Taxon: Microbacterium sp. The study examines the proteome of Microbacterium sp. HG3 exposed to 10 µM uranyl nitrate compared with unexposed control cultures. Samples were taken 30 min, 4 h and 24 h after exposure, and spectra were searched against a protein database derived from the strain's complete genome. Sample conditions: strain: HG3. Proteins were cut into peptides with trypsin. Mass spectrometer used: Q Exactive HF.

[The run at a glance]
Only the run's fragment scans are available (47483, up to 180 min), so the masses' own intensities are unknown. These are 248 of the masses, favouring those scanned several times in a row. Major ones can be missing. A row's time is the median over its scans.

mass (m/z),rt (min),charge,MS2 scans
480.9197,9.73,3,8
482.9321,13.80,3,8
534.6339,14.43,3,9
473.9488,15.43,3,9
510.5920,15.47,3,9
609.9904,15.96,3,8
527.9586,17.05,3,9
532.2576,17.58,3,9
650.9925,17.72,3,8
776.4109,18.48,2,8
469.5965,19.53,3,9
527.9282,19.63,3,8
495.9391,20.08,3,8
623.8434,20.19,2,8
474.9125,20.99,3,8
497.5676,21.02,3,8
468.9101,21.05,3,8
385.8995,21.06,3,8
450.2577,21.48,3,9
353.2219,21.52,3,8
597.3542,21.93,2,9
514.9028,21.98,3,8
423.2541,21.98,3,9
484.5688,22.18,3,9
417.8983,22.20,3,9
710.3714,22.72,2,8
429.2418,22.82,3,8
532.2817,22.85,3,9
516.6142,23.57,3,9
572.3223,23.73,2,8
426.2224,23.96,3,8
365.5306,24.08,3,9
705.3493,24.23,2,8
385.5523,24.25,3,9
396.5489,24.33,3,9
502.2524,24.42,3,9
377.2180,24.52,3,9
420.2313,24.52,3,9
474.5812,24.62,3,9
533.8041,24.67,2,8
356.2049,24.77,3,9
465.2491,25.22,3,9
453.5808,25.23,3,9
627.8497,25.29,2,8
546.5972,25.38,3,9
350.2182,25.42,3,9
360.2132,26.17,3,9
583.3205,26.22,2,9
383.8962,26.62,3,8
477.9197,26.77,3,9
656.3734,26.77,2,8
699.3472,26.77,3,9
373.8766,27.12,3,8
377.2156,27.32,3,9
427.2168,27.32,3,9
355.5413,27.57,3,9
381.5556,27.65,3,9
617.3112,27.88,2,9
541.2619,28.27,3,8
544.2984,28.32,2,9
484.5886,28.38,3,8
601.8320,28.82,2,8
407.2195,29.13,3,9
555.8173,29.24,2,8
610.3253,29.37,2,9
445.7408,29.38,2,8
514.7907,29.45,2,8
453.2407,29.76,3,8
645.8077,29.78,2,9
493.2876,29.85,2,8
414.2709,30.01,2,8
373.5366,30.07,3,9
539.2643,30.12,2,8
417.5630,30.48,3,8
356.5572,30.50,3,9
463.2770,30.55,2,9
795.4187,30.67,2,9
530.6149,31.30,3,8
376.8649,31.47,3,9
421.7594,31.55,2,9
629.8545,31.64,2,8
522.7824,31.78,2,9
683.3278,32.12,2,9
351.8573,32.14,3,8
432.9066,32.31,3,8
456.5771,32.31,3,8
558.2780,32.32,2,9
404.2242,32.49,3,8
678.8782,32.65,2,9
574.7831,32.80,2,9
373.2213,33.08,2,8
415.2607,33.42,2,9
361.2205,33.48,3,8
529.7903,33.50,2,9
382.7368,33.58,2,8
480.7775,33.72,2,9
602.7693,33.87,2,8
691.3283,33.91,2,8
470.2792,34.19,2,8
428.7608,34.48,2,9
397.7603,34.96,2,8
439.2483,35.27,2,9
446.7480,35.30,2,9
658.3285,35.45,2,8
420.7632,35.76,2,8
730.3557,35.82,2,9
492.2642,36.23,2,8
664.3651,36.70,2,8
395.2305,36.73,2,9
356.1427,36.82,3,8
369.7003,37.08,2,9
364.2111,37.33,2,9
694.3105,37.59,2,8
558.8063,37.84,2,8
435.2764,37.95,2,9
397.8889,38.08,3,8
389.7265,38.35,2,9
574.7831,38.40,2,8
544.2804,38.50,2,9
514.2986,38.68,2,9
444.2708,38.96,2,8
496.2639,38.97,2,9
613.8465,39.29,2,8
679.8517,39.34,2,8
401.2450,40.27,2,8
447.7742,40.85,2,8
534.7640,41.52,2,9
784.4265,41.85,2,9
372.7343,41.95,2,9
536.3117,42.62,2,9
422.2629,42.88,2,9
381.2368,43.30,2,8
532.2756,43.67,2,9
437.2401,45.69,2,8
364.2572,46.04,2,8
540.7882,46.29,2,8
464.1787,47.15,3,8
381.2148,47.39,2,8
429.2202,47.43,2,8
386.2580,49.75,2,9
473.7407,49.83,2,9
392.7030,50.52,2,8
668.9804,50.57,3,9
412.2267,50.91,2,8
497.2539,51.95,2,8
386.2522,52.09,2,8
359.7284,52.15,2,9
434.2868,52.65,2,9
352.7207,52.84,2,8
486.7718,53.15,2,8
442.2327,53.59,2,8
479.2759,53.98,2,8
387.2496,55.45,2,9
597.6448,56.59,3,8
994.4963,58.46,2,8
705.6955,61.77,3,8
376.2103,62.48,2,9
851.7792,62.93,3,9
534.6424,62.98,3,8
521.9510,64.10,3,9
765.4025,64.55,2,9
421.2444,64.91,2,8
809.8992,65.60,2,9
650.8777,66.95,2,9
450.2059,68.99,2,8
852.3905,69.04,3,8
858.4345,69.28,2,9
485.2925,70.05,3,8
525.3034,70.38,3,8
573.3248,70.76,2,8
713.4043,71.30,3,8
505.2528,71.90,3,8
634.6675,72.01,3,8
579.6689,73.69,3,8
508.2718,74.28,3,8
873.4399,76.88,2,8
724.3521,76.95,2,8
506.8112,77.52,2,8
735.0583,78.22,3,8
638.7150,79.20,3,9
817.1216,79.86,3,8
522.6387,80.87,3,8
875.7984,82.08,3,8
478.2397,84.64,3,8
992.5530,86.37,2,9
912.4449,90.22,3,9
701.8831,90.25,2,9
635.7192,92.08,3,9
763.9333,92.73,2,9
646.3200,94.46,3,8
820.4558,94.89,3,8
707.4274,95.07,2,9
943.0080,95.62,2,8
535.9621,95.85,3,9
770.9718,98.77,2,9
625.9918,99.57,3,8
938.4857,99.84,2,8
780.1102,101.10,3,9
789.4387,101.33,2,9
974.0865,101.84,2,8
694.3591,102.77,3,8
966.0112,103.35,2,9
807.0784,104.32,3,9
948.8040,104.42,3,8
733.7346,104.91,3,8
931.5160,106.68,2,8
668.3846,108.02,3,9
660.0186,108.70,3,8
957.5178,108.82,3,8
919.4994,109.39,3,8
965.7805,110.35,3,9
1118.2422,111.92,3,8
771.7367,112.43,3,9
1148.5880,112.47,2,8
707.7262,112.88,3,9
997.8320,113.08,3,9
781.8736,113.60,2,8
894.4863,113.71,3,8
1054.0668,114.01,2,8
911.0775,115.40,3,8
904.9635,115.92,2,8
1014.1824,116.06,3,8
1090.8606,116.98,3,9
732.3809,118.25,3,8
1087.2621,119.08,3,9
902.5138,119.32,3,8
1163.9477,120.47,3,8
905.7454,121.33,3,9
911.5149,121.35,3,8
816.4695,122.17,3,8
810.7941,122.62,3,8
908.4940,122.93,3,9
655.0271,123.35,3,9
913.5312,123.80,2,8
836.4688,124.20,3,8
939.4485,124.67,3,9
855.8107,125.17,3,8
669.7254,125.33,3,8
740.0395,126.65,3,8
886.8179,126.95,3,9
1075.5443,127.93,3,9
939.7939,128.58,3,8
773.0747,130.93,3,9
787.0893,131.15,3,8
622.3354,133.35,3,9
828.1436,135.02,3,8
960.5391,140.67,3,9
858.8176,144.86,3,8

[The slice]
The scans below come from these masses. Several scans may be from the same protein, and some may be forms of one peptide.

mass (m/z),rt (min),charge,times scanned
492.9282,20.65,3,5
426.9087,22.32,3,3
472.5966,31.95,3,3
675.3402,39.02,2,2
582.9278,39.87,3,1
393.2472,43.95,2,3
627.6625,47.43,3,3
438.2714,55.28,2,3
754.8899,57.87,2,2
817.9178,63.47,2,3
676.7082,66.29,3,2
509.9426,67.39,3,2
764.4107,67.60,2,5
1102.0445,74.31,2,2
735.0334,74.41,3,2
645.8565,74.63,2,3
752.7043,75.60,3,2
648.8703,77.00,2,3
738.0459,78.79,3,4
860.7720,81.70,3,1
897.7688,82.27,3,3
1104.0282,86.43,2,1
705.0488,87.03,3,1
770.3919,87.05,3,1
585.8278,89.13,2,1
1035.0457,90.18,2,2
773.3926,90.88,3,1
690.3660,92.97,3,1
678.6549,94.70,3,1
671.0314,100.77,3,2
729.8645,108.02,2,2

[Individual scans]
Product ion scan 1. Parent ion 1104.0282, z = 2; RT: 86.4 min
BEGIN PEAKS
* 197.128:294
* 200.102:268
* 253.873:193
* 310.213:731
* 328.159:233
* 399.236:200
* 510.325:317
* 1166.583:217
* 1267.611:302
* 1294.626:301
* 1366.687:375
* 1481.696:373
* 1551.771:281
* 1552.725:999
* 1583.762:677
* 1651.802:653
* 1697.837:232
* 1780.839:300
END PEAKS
Ions assigned: -
Sequence: unknown

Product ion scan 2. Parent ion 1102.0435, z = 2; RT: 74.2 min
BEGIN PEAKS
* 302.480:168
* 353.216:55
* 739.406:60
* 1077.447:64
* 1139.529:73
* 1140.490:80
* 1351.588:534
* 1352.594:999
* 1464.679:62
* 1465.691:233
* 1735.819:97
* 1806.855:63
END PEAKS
Ions assigned:
739.41	b_9
1139.53	y_9
1351.59	y_11
1464.68	y_12
Sequence: IAGGVAGNVIPDAC(+57.02)EVEVNYR, 60%

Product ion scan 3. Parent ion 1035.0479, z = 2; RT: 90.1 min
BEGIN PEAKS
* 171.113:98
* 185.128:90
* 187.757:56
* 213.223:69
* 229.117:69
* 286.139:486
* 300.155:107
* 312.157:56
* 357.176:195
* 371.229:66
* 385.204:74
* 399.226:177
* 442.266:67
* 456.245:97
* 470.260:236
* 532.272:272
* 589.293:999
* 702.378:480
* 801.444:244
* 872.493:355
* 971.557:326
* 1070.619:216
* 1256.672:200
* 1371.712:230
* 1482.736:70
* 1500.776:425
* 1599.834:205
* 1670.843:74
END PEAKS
Ions assigned:
171.11	b_2
185.13	int. LA
229.12	int. ID
286.14	b_3
300.16	int. DLA
371.23	a_4
399.23	b_4
442.27	a_5
470.26	b_5
532.27	y_6
589.29	y_7
702.38	y_8
801.44	y_9
872.49	y_10
971.56	y_11
1070.62	y_12
1256.67	y_14
1371.71	y_15
1482.74	y_16-H2O
1500.78	y_16
1599.83	y_17
1670.84	y_18
Sequence: GIDLAVEDGEVVAVIGPSGSGK, 90%

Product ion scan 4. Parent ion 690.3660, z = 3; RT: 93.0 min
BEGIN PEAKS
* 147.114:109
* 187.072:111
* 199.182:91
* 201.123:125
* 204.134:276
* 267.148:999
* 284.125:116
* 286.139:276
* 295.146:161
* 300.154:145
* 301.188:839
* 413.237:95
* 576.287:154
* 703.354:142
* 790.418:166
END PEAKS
Ions assigned:
147.11	y_1
204.13	y_2
286.14	b_3
295.15	y_7++
300.15	int. DLA
413.24	int. IDLA
Sequence: GIDLAVEDGEVVAVIGPSGSGK, 60% / FFADLIVAQSDDAFKVPGK via the M+1 peak, 15%

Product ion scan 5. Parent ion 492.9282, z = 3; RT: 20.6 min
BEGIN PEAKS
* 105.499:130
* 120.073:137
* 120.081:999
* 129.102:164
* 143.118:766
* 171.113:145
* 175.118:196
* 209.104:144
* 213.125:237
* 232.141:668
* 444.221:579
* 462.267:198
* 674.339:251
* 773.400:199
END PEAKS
Ions assigned:
120.08	immonium F
143.12	int. AV-CO
171.11	int. AV
175.12	y_1
209.10	int. HA
232.14	y_2
444.22	y_4
674.34	b_7
773.40	b_8
Sequence: VSHAHAAVFLPDGR, 90%

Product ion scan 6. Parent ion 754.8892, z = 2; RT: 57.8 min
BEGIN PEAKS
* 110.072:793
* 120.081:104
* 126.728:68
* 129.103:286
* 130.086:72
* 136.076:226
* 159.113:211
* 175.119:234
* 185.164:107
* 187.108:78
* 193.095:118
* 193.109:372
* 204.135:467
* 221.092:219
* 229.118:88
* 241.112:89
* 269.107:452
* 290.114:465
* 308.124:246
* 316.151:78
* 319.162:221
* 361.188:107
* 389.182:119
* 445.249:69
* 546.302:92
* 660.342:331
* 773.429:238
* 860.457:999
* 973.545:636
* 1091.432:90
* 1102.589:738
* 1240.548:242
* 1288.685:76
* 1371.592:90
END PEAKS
Ions assigned:
136.08	immonium Y
159.11	int. SV-CO
175.12	y_1
187.11	int. SV
193.10	a_2
221.09	b_2
229.12	int. VE
290.11	b_3-H2O
308.12	b_3
316.15	int. SVE
389.18	b_4-H2O
445.25	y_4
546.30	y_5
660.34	y_6
773.43	y_7
860.46	y_8
973.55	y_9
1102.59	y_10
1288.69	y_12
Sequence: GYSVELSLNTAAQR, 99%
Apparently also in the isolation window: HMGTDWTFDVDGK (2+), giving y_2 204.14, b_2 269.11, y_3 319.16, b_9 1091.43, y_11 1240.55, y_12 1371.59

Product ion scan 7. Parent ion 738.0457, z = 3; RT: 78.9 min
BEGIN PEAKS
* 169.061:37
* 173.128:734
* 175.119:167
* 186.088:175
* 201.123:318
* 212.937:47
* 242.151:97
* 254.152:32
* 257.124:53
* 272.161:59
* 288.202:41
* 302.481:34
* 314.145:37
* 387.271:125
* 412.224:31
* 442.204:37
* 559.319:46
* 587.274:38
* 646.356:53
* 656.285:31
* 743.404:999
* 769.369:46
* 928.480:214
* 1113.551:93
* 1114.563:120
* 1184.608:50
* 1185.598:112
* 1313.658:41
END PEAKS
Ions assigned:
173.13	a_2
175.12	y_1
186.09	int. GQ
201.12	b_2
242.15	int. LQ
254.15	b_3-H2O
257.12	int. QAG
272.16	b_3
288.20	y_2
314.15	int. QGQ
387.27	y_3
412.22	b_5-H2O
559.32	y_5
646.36	y_6
656.29	b_7-H2O
743.40	y_7
769.37	b_8-H2O
928.48	y_9
1113.55	y_11
1114.56	y_11 iso1
1184.61	y_12
Sequence: SIASAEDLLQAGQGQPSGDVLR, 99%

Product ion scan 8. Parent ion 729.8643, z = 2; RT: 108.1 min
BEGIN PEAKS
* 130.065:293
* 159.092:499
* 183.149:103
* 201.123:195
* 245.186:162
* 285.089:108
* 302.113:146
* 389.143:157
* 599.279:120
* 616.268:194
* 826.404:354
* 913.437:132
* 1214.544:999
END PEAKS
Ions assigned:
159.09	immonium W
201.12	int. LS
245.19	y_2
302.11	int. WD
389.14	int. SWD
599.28	int. PLSWD
616.27	b_6
826.40	b_8
913.44	b_9
1214.54	b_11
Sequence: DADRGTPLSWDLL, 90%

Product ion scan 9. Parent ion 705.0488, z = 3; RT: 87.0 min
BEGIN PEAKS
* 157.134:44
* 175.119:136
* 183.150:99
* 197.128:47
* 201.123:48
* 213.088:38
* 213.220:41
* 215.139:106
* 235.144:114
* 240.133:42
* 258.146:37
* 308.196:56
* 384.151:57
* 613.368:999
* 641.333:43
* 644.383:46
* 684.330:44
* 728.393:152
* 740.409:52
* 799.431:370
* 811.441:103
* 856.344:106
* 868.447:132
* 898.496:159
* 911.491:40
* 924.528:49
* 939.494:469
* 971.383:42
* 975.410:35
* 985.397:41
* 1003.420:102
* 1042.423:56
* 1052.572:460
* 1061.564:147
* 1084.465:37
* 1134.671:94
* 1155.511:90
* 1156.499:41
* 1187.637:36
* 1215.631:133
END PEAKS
Ions assigned:
175.12	y_1
201.12	b_2
213.09	int. PD
613.37	y_5
684.33	b_6
728.39	y_6
799.43	y_7
868.45	b_8
898.50	y_8
911.49	a_9
939.49	b_9
1052.57	b_10
1061.56	y_9
1187.64	a_11
1215.63	b_11
Sequence: SIDRPDLAALYVADPEVLR, 99%

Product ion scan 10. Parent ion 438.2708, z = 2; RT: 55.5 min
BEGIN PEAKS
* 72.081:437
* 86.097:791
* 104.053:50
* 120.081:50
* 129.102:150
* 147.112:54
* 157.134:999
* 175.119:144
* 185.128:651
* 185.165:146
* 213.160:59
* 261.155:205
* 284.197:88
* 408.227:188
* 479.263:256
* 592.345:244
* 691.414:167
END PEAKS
Ions assigned:
72.08	immonium V
86.10	immonium L/I
120.08	immonium F
129.10	y_1-H2O
147.11	y_1
157.13	a_2
185.13	b_2
185.17	int. LV-CO
213.16	int. LV
261.16	y_2
284.20	b_3
408.23	y_3
479.26	y_4
592.35	y_5
691.41	y_6
Sequence: ALVLAFNK, 99%

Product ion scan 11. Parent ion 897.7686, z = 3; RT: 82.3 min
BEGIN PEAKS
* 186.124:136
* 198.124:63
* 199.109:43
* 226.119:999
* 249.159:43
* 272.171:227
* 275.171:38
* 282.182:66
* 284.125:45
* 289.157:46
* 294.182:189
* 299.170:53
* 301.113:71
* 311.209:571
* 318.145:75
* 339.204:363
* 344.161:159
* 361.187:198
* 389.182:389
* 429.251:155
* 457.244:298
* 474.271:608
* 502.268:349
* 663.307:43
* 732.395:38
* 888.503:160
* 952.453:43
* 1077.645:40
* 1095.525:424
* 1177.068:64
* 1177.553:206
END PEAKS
Ions assigned:
198.12	a_3
226.12	b_3
282.18	int. PAL
284.13	int. PEG
311.21	a_4
339.20	b_4
474.27	a_5
502.27	b_5
888.50	y_7
1095.53	y_19++
1177.07	y_20++
Sequence: GPALYPEGITTDESQEDRIAEMIR, 60%

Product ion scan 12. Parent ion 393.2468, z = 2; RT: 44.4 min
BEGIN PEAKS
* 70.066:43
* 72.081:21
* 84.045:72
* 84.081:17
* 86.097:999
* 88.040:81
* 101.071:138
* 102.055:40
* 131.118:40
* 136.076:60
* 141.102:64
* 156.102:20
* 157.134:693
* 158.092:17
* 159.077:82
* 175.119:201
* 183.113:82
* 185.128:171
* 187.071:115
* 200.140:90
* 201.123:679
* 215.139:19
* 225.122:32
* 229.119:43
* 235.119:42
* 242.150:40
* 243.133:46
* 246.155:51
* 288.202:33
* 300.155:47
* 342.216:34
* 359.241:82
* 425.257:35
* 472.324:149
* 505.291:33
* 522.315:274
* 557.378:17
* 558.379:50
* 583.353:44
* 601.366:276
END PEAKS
Ions assigned:
84.05	immonium E-H2O
86.10	immonium L/I
102.06	immonium E
157.13	a_2
158.09	y_1-NH3
175.12	y_1
185.13	b_2
215.14	int. IE-CO
225.12	int. IE-H2O
243.13	int. IE
246.16	y_2
342.22	y_3-NH3
359.24	y_3
472.32	y_4
583.35	y_5-H2O
601.37	y_5
Sequence: AIELLAR, 85%

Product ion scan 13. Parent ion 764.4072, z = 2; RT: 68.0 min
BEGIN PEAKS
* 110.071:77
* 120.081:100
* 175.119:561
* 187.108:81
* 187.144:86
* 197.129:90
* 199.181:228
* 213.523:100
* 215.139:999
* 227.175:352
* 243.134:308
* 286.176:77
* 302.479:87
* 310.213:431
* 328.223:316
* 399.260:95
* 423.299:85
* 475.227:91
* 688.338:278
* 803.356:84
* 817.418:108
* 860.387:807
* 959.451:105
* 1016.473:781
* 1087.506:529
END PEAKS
Ions assigned:
175.12	y_1
187.14	int. LT-CO
197.13	int. LT-H2O
199.18	a_2
215.14	int. LT
227.18	b_2
286.18	int. TLA
310.21	b_3-H2O
328.22	b_3
399.26	int. LTLA
423.30	b_4-H2O
475.23	y_4
688.34	y_7
803.36	y_8
860.39	y_9
959.45	y_10
1016.47	y_11
1087.51	y_12
Sequence: LLTLAGVGDAAANADR, 99%

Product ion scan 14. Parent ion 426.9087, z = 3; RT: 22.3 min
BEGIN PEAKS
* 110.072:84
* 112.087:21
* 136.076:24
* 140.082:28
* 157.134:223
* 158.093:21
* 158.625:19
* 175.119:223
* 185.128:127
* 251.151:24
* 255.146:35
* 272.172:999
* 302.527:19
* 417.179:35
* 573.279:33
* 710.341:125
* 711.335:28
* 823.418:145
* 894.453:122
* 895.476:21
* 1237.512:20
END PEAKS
Ions assigned:
110.07	immonium H
112.09	immonium R-NH3
157.13	a_2
158.09	y_1-NH3
175.12	y_1
185.13	b_2
251.15	int. LH
255.15	y_2-NH3
272.17	y_2
417.18	int. PGFD
573.28	y_5-H2O
Sequence: LALHRPGFDPR, 90%

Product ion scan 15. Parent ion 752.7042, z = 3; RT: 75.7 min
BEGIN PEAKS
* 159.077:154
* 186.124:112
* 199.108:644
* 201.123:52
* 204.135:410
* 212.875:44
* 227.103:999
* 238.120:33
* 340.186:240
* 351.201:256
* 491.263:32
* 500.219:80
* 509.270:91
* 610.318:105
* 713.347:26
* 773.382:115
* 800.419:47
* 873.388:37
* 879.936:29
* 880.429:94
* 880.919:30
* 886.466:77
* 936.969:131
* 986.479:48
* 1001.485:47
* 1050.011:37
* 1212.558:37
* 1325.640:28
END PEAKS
Ions assigned:
159.08	b_2
186.12	y_2-H2O
204.14	y_2
238.12	b_3-H2O
340.19	int. PEL
351.20	y_3
491.26	y_5-H2O
500.22	int. PELC(+57.02)
509.27	y_5
610.32	y_6
713.35	y_13-NH3++
773.38	y_7
879.94	y_16++
886.47	y_8
1001.49	y_9
Sequence: GTPELC(+57.02)GVADRVDIYTGTFGK, 90%

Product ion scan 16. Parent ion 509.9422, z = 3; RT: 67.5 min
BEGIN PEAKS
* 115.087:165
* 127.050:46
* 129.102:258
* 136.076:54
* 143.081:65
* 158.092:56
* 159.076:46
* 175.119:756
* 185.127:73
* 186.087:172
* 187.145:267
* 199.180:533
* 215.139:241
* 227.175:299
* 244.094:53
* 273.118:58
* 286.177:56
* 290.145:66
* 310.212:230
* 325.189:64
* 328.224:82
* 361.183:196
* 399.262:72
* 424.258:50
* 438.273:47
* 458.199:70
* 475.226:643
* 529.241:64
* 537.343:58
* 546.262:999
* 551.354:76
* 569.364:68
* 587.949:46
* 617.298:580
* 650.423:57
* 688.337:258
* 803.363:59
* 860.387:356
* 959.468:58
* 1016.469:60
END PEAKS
Same neutral mass as scan 13, at another charge. Recurring here: scan 13's b_2, b_3, y_1, y_4, y_7, y_8, y_9 and y_11.
Ions assigned:
115.09	int. AA-CO
143.08	int. AA
158.09	y_1-NH3
175.12	y_1
185.13	int. LA
186.09	int. AN
187.15	int. LT-CO
199.18	a_2
215.14	int. LT
227.18	b_2
244.09	int. GDA
273.12	y_2-NH3
286.18	int. TLA
290.15	y_2
310.21	b_3-H2O
328.22	b_3
361.18	y_3
399.26	int. LTLA
458.20	y_4-NH3
475.23	y_4
529.24	y_5-NH3
546.26	y_5
551.35	b_6-H2O
569.36	b_6
617.30	y_6
650.42	b_7-H2O
688.34	y_7
803.36	y_8
860.39	y_9
1016.47	y_11
Sequence: LLTLAGVGDAAANADR, 99%

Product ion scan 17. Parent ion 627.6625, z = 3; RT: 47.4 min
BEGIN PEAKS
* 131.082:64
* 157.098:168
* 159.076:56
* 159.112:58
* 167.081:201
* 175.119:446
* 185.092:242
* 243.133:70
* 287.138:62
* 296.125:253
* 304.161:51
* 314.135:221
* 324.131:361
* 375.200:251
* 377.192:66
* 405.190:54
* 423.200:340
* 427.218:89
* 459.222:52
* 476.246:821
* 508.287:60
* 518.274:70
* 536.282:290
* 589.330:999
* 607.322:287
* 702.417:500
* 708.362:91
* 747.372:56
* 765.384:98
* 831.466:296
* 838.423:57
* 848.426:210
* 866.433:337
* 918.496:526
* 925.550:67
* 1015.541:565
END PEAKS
Ions assigned:
157.10	int. PS-CO
159.08	a_2
167.08	int. PS-H2O
175.12	y_1
185.09	int. PS
243.13	int. EL
287.14	y_2-NH3
296.13	int. PSE-H2O
304.16	y_2
314.14	int. PSE
324.13	b_3
375.20	y_3
405.19	b_4-H2O
423.20	b_4
427.22	int. PSEL
459.22	y_4-NH3
476.25	y_4
508.29	a_5
518.27	b_5-H2O
536.28	b_5
589.33	y_5
607.32	b_6
702.42	y_6
708.36	b_7
747.37	b_8-H2O
765.38	b_8
831.47	y_7
848.43	b_9-H2O
866.43	b_9
918.50	y_8
1015.54	y_9
Sequence: EGHVIATGTPSELITAER, 99%

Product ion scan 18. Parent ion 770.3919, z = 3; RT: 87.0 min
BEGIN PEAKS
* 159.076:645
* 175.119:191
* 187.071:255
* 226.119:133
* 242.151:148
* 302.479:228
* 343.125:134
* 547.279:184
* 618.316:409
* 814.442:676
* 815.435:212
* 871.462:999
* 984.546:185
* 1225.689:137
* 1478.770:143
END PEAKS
Ions assigned:
159.08	a_2
175.12	y_1
187.07	b_2
242.15	int. LAG
343.13	b_4-H2O
547.28	y_5
618.32	y_6
814.44	y_8
871.46	y_9
984.55	y_10
1225.69	y_13
Sequence: DASSMLAGVDHGALLGPVASGVER, 90%

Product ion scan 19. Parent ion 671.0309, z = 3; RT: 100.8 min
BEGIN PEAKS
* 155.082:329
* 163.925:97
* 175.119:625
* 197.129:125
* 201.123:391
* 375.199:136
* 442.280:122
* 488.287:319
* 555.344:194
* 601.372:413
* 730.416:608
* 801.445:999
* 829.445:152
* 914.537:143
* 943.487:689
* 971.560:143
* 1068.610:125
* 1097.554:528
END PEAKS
Ions assigned:
155.08	int. PG
175.12	y_1
375.20	y_3
488.29	y_4
555.34	b_4
601.37	y_5
730.42	y_6
801.45	y_7
914.54	y_8
943.49	b_7
971.56	y_9
1068.61	y_10
1097.55	b_9
Sequence: RWLVLC(+57.02)N(+0.98)PGLAEIIAER, 85%

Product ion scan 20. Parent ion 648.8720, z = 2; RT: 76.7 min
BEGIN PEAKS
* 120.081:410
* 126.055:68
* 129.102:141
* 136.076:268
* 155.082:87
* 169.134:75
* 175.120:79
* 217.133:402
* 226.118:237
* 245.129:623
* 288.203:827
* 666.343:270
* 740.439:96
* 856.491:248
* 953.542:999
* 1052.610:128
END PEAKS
Ions assigned:
120.08	immonium F
175.12	y_1
217.13	a_2
245.13	b_2
288.20	y_2
856.49	y_8
953.54	y_9
1052.61	y_10
Sequence: FPVPPSVAVDLR, 90%

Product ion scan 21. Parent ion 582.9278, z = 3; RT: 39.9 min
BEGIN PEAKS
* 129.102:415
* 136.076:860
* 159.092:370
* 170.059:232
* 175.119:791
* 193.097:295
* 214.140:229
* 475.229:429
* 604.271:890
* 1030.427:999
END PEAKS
Ions assigned:
159.09	immonium W
175.12	y_1
475.23	y_4
604.27	y_5
1030.43	b_8
Sequence: WDRLNDDDLENADR, 90%

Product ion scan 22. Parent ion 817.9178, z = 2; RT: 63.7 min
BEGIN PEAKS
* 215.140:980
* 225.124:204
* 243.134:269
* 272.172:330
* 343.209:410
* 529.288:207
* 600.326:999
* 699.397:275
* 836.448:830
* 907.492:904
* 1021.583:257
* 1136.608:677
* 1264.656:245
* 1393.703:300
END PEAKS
Ions assigned:
215.14	a_2
225.12	b_2-H2O
243.13	b_2
272.17	y_2
343.21	y_3
529.29	y_4
600.33	y_5
699.40	y_6
836.45	y_7
907.49	y_8
Sequence: EIEQDLAHVAWAPR, 99%

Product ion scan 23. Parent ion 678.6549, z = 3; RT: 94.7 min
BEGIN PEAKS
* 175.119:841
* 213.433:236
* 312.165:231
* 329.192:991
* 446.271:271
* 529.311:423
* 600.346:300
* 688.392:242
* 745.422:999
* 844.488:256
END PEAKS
Ions assigned:
175.12	y_1
446.27	y_4
688.39	y_6
745.42	y_7
844.49	y_8
Sequence: AC(+57.02)EWQAAANGMVGLESALR, 90%

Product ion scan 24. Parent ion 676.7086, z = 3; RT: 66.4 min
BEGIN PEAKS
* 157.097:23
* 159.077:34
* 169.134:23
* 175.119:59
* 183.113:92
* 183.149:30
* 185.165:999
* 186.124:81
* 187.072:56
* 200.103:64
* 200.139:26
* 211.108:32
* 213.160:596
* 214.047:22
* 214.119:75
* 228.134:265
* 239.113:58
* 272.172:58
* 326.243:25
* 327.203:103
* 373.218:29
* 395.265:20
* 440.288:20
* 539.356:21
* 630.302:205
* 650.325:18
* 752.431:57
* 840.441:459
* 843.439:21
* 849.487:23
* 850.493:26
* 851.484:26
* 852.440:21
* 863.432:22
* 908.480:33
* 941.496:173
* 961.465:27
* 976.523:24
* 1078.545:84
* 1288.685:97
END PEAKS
Ions assigned:
175.12	y_1
185.17	a_2
186.12	int. NV-CO
200.14	int. LN-CO
213.16	b_2
214.12	int. NV
228.13	int. LN
239.11	int. HT
272.17	y_2
326.24	b_3
327.20	int. VLN
373.22	y_3
440.29	b_4
539.36	b_5
630.30	y_5
840.44	y_7
908.48	y_16++
941.50	y_8
1078.55	y_9
1288.69	y_11
Sequence: LVLNVNSPIHTPLPC(+57.02)TPR, 99%

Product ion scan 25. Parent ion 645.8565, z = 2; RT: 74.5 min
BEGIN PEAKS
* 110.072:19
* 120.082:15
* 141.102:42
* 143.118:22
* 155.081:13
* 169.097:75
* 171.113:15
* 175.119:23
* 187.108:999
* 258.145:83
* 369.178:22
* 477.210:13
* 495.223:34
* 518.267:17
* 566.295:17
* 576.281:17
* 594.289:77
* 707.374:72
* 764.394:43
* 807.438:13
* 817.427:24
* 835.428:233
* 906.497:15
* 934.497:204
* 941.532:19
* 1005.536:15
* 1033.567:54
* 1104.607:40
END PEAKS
Ions assigned:
110.07	immonium H
143.12	int. LG-CO
169.10	y_2-H2O
171.11	int. LG
187.11	y_2
258.15	y_3
477.21	b_4-H2O
495.22	b_4
566.30	a_5
576.28	b_5-H2O
594.29	b_5
707.37	b_6
764.39	b_7
807.44	a_8
817.43	b_8-H2O
835.43	b_8
934.50	b_9
1033.57	b_10
1104.61	b_11
Sequence: ELHDVLGAVVAPA, 99%

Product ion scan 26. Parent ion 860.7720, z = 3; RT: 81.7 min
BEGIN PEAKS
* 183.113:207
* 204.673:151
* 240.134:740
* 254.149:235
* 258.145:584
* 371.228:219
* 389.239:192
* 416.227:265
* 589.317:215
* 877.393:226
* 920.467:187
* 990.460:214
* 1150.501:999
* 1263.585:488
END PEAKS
Ions assigned:
240.13	b_3-H2O
258.15	b_3
371.23	b_4
920.47	b_19++
Sequence: GSIIVDGVAIASSVPSDDRYQFQR, 60%

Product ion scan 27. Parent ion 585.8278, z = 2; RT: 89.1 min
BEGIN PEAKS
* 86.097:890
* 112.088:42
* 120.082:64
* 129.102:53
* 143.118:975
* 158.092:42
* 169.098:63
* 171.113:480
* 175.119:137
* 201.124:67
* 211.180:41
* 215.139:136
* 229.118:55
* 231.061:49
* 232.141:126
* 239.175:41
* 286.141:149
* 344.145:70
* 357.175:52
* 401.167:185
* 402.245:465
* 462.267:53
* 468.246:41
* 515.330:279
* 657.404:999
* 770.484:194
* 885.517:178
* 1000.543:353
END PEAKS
Ions assigned:
86.10	immonium L/I
112.09	immonium R-NH3
143.12	a_2
158.09	y_1-NH3
171.11	b_2
175.12	y_1
201.12	int. LD-CO
229.12	int. LD
231.06	int. DD
232.14	y_2
286.14	b_3
344.15	int. LDD
401.17	b_4
402.25	y_4
515.33	y_5
657.40	y_7
770.48	y_8
885.52	y_9
1000.54	y_10
Sequence: GLDDLAALGLGR, 99%

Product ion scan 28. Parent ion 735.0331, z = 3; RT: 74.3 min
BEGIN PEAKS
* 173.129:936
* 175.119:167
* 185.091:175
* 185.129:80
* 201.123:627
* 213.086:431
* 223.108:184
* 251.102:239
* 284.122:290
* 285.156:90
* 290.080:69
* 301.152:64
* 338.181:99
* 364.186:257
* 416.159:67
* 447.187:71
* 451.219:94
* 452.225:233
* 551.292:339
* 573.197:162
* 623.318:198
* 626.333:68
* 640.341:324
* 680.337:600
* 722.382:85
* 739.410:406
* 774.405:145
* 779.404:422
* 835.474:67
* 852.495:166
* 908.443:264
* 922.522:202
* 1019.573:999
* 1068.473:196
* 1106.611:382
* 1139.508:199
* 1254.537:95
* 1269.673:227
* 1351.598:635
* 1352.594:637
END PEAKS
Ions assigned:
175.12	y_1
185.09	int. PD-CO
185.13	b_2
213.09	int. PD
284.12	int. PDA
285.16	int. AGGV
290.08	int. C(+57.02)E
338.18	y_2
452.23	y_3
551.29	y_4
573.20	int. PDAC(+57.02)E
623.32	b_8-NH3
640.34	b_8
680.34	y_5
722.38	b_9-NH3
739.41	b_9
779.40	y_6
835.47	b_10-NH3
852.50	b_10
908.44	y_7
1068.47	y_8
1139.51	y_9
1254.54	y_10
1351.60	y_11
1352.59	y_11 iso1
Sequence: IAGGVAGNVIPDAC(+57.02)EVEVNYR, 99%

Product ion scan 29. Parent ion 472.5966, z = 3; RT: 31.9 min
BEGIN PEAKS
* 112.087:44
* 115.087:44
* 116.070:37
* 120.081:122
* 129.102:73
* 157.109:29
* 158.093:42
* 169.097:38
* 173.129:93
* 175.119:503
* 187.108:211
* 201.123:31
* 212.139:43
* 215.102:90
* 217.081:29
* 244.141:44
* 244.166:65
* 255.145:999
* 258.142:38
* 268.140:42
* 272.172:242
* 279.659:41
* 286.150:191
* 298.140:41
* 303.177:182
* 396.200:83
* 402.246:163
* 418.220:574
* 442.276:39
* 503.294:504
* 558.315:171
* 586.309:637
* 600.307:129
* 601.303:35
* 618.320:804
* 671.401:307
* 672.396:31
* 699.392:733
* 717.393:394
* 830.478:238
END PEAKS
Ions assigned:
112.09	immonium R-NH3
120.08	immonium F
157.11	y_1-H2O
158.09	y_1-NH3
169.10	int. PA
173.13	int. TV-CO
175.12	y_1
187.11	int. VD-CO
201.12	int. TV
215.10	int. VD
217.08	int. DT
258.14	b_4++
286.15	y_2-NH3
303.18	y_2
402.25	y_3
418.22	b_3
503.29	y_4
558.32	a_5
586.31	b_5
600.31	y_5-H2O
618.32	y_5
671.40	a_6
699.39	b_6
717.39	y_6
830.48	y_7
Sequence: FRNPALVDTVQR, 99%

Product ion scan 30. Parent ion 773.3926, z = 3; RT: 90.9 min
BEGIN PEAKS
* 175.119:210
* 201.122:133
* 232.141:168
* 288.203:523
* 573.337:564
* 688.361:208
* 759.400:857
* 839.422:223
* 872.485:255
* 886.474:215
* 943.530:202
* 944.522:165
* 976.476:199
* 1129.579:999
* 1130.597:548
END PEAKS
Ions assigned:
175.12	y_1
232.14	y_2
573.34	y_5
688.36	y_6
759.40	y_7
839.42	b_7
872.49	y_8
943.53	y_9
976.48	b_8
1129.58	y_11
Sequence: GQDWRPVHNVGEALADVLEGR, 99%

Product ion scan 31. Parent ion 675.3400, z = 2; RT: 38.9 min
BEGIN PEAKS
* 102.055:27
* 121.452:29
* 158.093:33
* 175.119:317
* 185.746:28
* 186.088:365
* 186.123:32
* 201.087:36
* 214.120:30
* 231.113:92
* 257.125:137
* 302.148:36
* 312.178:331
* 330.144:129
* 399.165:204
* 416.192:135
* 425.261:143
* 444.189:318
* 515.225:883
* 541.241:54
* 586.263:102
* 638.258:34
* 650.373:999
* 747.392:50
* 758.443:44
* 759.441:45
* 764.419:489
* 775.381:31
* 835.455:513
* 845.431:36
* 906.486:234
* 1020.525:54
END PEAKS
Ions assigned:
158.09	y_1-NH3
175.12	y_1
186.09	int. AN
231.11	a_2
257.13	int. ANA
302.15	a_3
312.18	y_2
330.14	b_3
416.19	a_4
425.26	y_3
444.19	b_4
515.23	b_5
586.26	b_6
650.37	y_5
747.39	y_6-NH3
764.42	y_6
835.46	y_7
906.49	y_8
1020.53	y_9
Sequence: (-17.03)-QFANAANPQIHR, 99%

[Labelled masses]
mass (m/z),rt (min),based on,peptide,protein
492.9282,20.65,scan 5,VSHAHAAVFLPDGR,-
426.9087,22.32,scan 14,LALHRPGFDPR,CDP-glycerol glycerophosphotransferase family protein (A0ACD4B2H8)
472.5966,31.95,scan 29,FRNPALVDTVQR,-
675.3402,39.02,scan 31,(-17.03)-QFANAANPQIHR,-
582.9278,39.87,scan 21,WDRLNDDDLENADR,der
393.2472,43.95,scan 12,AIELLAR,gguA
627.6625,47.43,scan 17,EGHVIATGTPSELITAER,-
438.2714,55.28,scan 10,ALVLAFNK,der
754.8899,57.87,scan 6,GYSVELSLNTAAQR,Penicillin-binding transpeptidase domain-containing protein (A0AAJ6ANG7)
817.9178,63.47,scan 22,EIEQDLAHVAWAPR,der
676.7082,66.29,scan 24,LVLNVNSPIHTPLPC(+57.02)TPR,-
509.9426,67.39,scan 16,LLTLAGVGDAAANADR,-
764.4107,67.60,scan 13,LLTLAGVGDAAANADR,-
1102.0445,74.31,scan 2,IAGGVAGNVIPDAC(+57.02)EVEVNYR (uncertain),"dapE, if the peptide is right"
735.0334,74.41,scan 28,IAGGVAGNVIPDAC(+57.02)EVEVNYR,dapE
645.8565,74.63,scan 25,ELHDVLGAVVAPA,-
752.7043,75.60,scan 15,GTPELC(+57.02)GVADRVDIYTGTFGK,kbl
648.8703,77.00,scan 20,FPVPPSVAVDLR,-
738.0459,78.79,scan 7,SIASAEDLLQAGQGQPSGDVLR,-
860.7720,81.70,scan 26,GSIIVDGVAIASSVPSDDRYQFQR (uncertain),"Penicillin-binding transpeptidase domain-containing protein (A0AAJ6ANG7), if the peptide is right"
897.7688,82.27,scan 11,GPALYPEGITTDESQEDRIAEMIR (uncertain),-
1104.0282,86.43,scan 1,unlabelled,-
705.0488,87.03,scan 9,SIDRPDLAALYVADPEVLR,-
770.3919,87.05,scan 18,DASSMLAGVDHGALLGPVASGVER,-
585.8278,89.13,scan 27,GLDDLAALGLGR,galT
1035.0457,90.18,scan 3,GIDLAVEDGEVVAVIGPSGSGK,-
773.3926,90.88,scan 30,GQDWRPVHNVGEALADVLEGR,pheA
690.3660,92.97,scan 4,GIDLAVEDGEVVAVIGPSGSGK (uncertain),-
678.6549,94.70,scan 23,AC(+57.02)EWQAAANGMVGLESALR,pyrC
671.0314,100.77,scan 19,RWLVLC(+57.02)N(+0.98)PGLAEIIAER,"PYGM of Oryctolagus cuniculus, a contaminant"
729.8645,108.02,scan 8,DADRGTPLSWDLL,-

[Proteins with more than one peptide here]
- Scans 10, 21 and 22: 3 peptides of GTPase Der (der, A0A4Y4BCM1, Microbacterium maritypicum). These scans cover residues 352-373 and 380-393 of its 506 residues.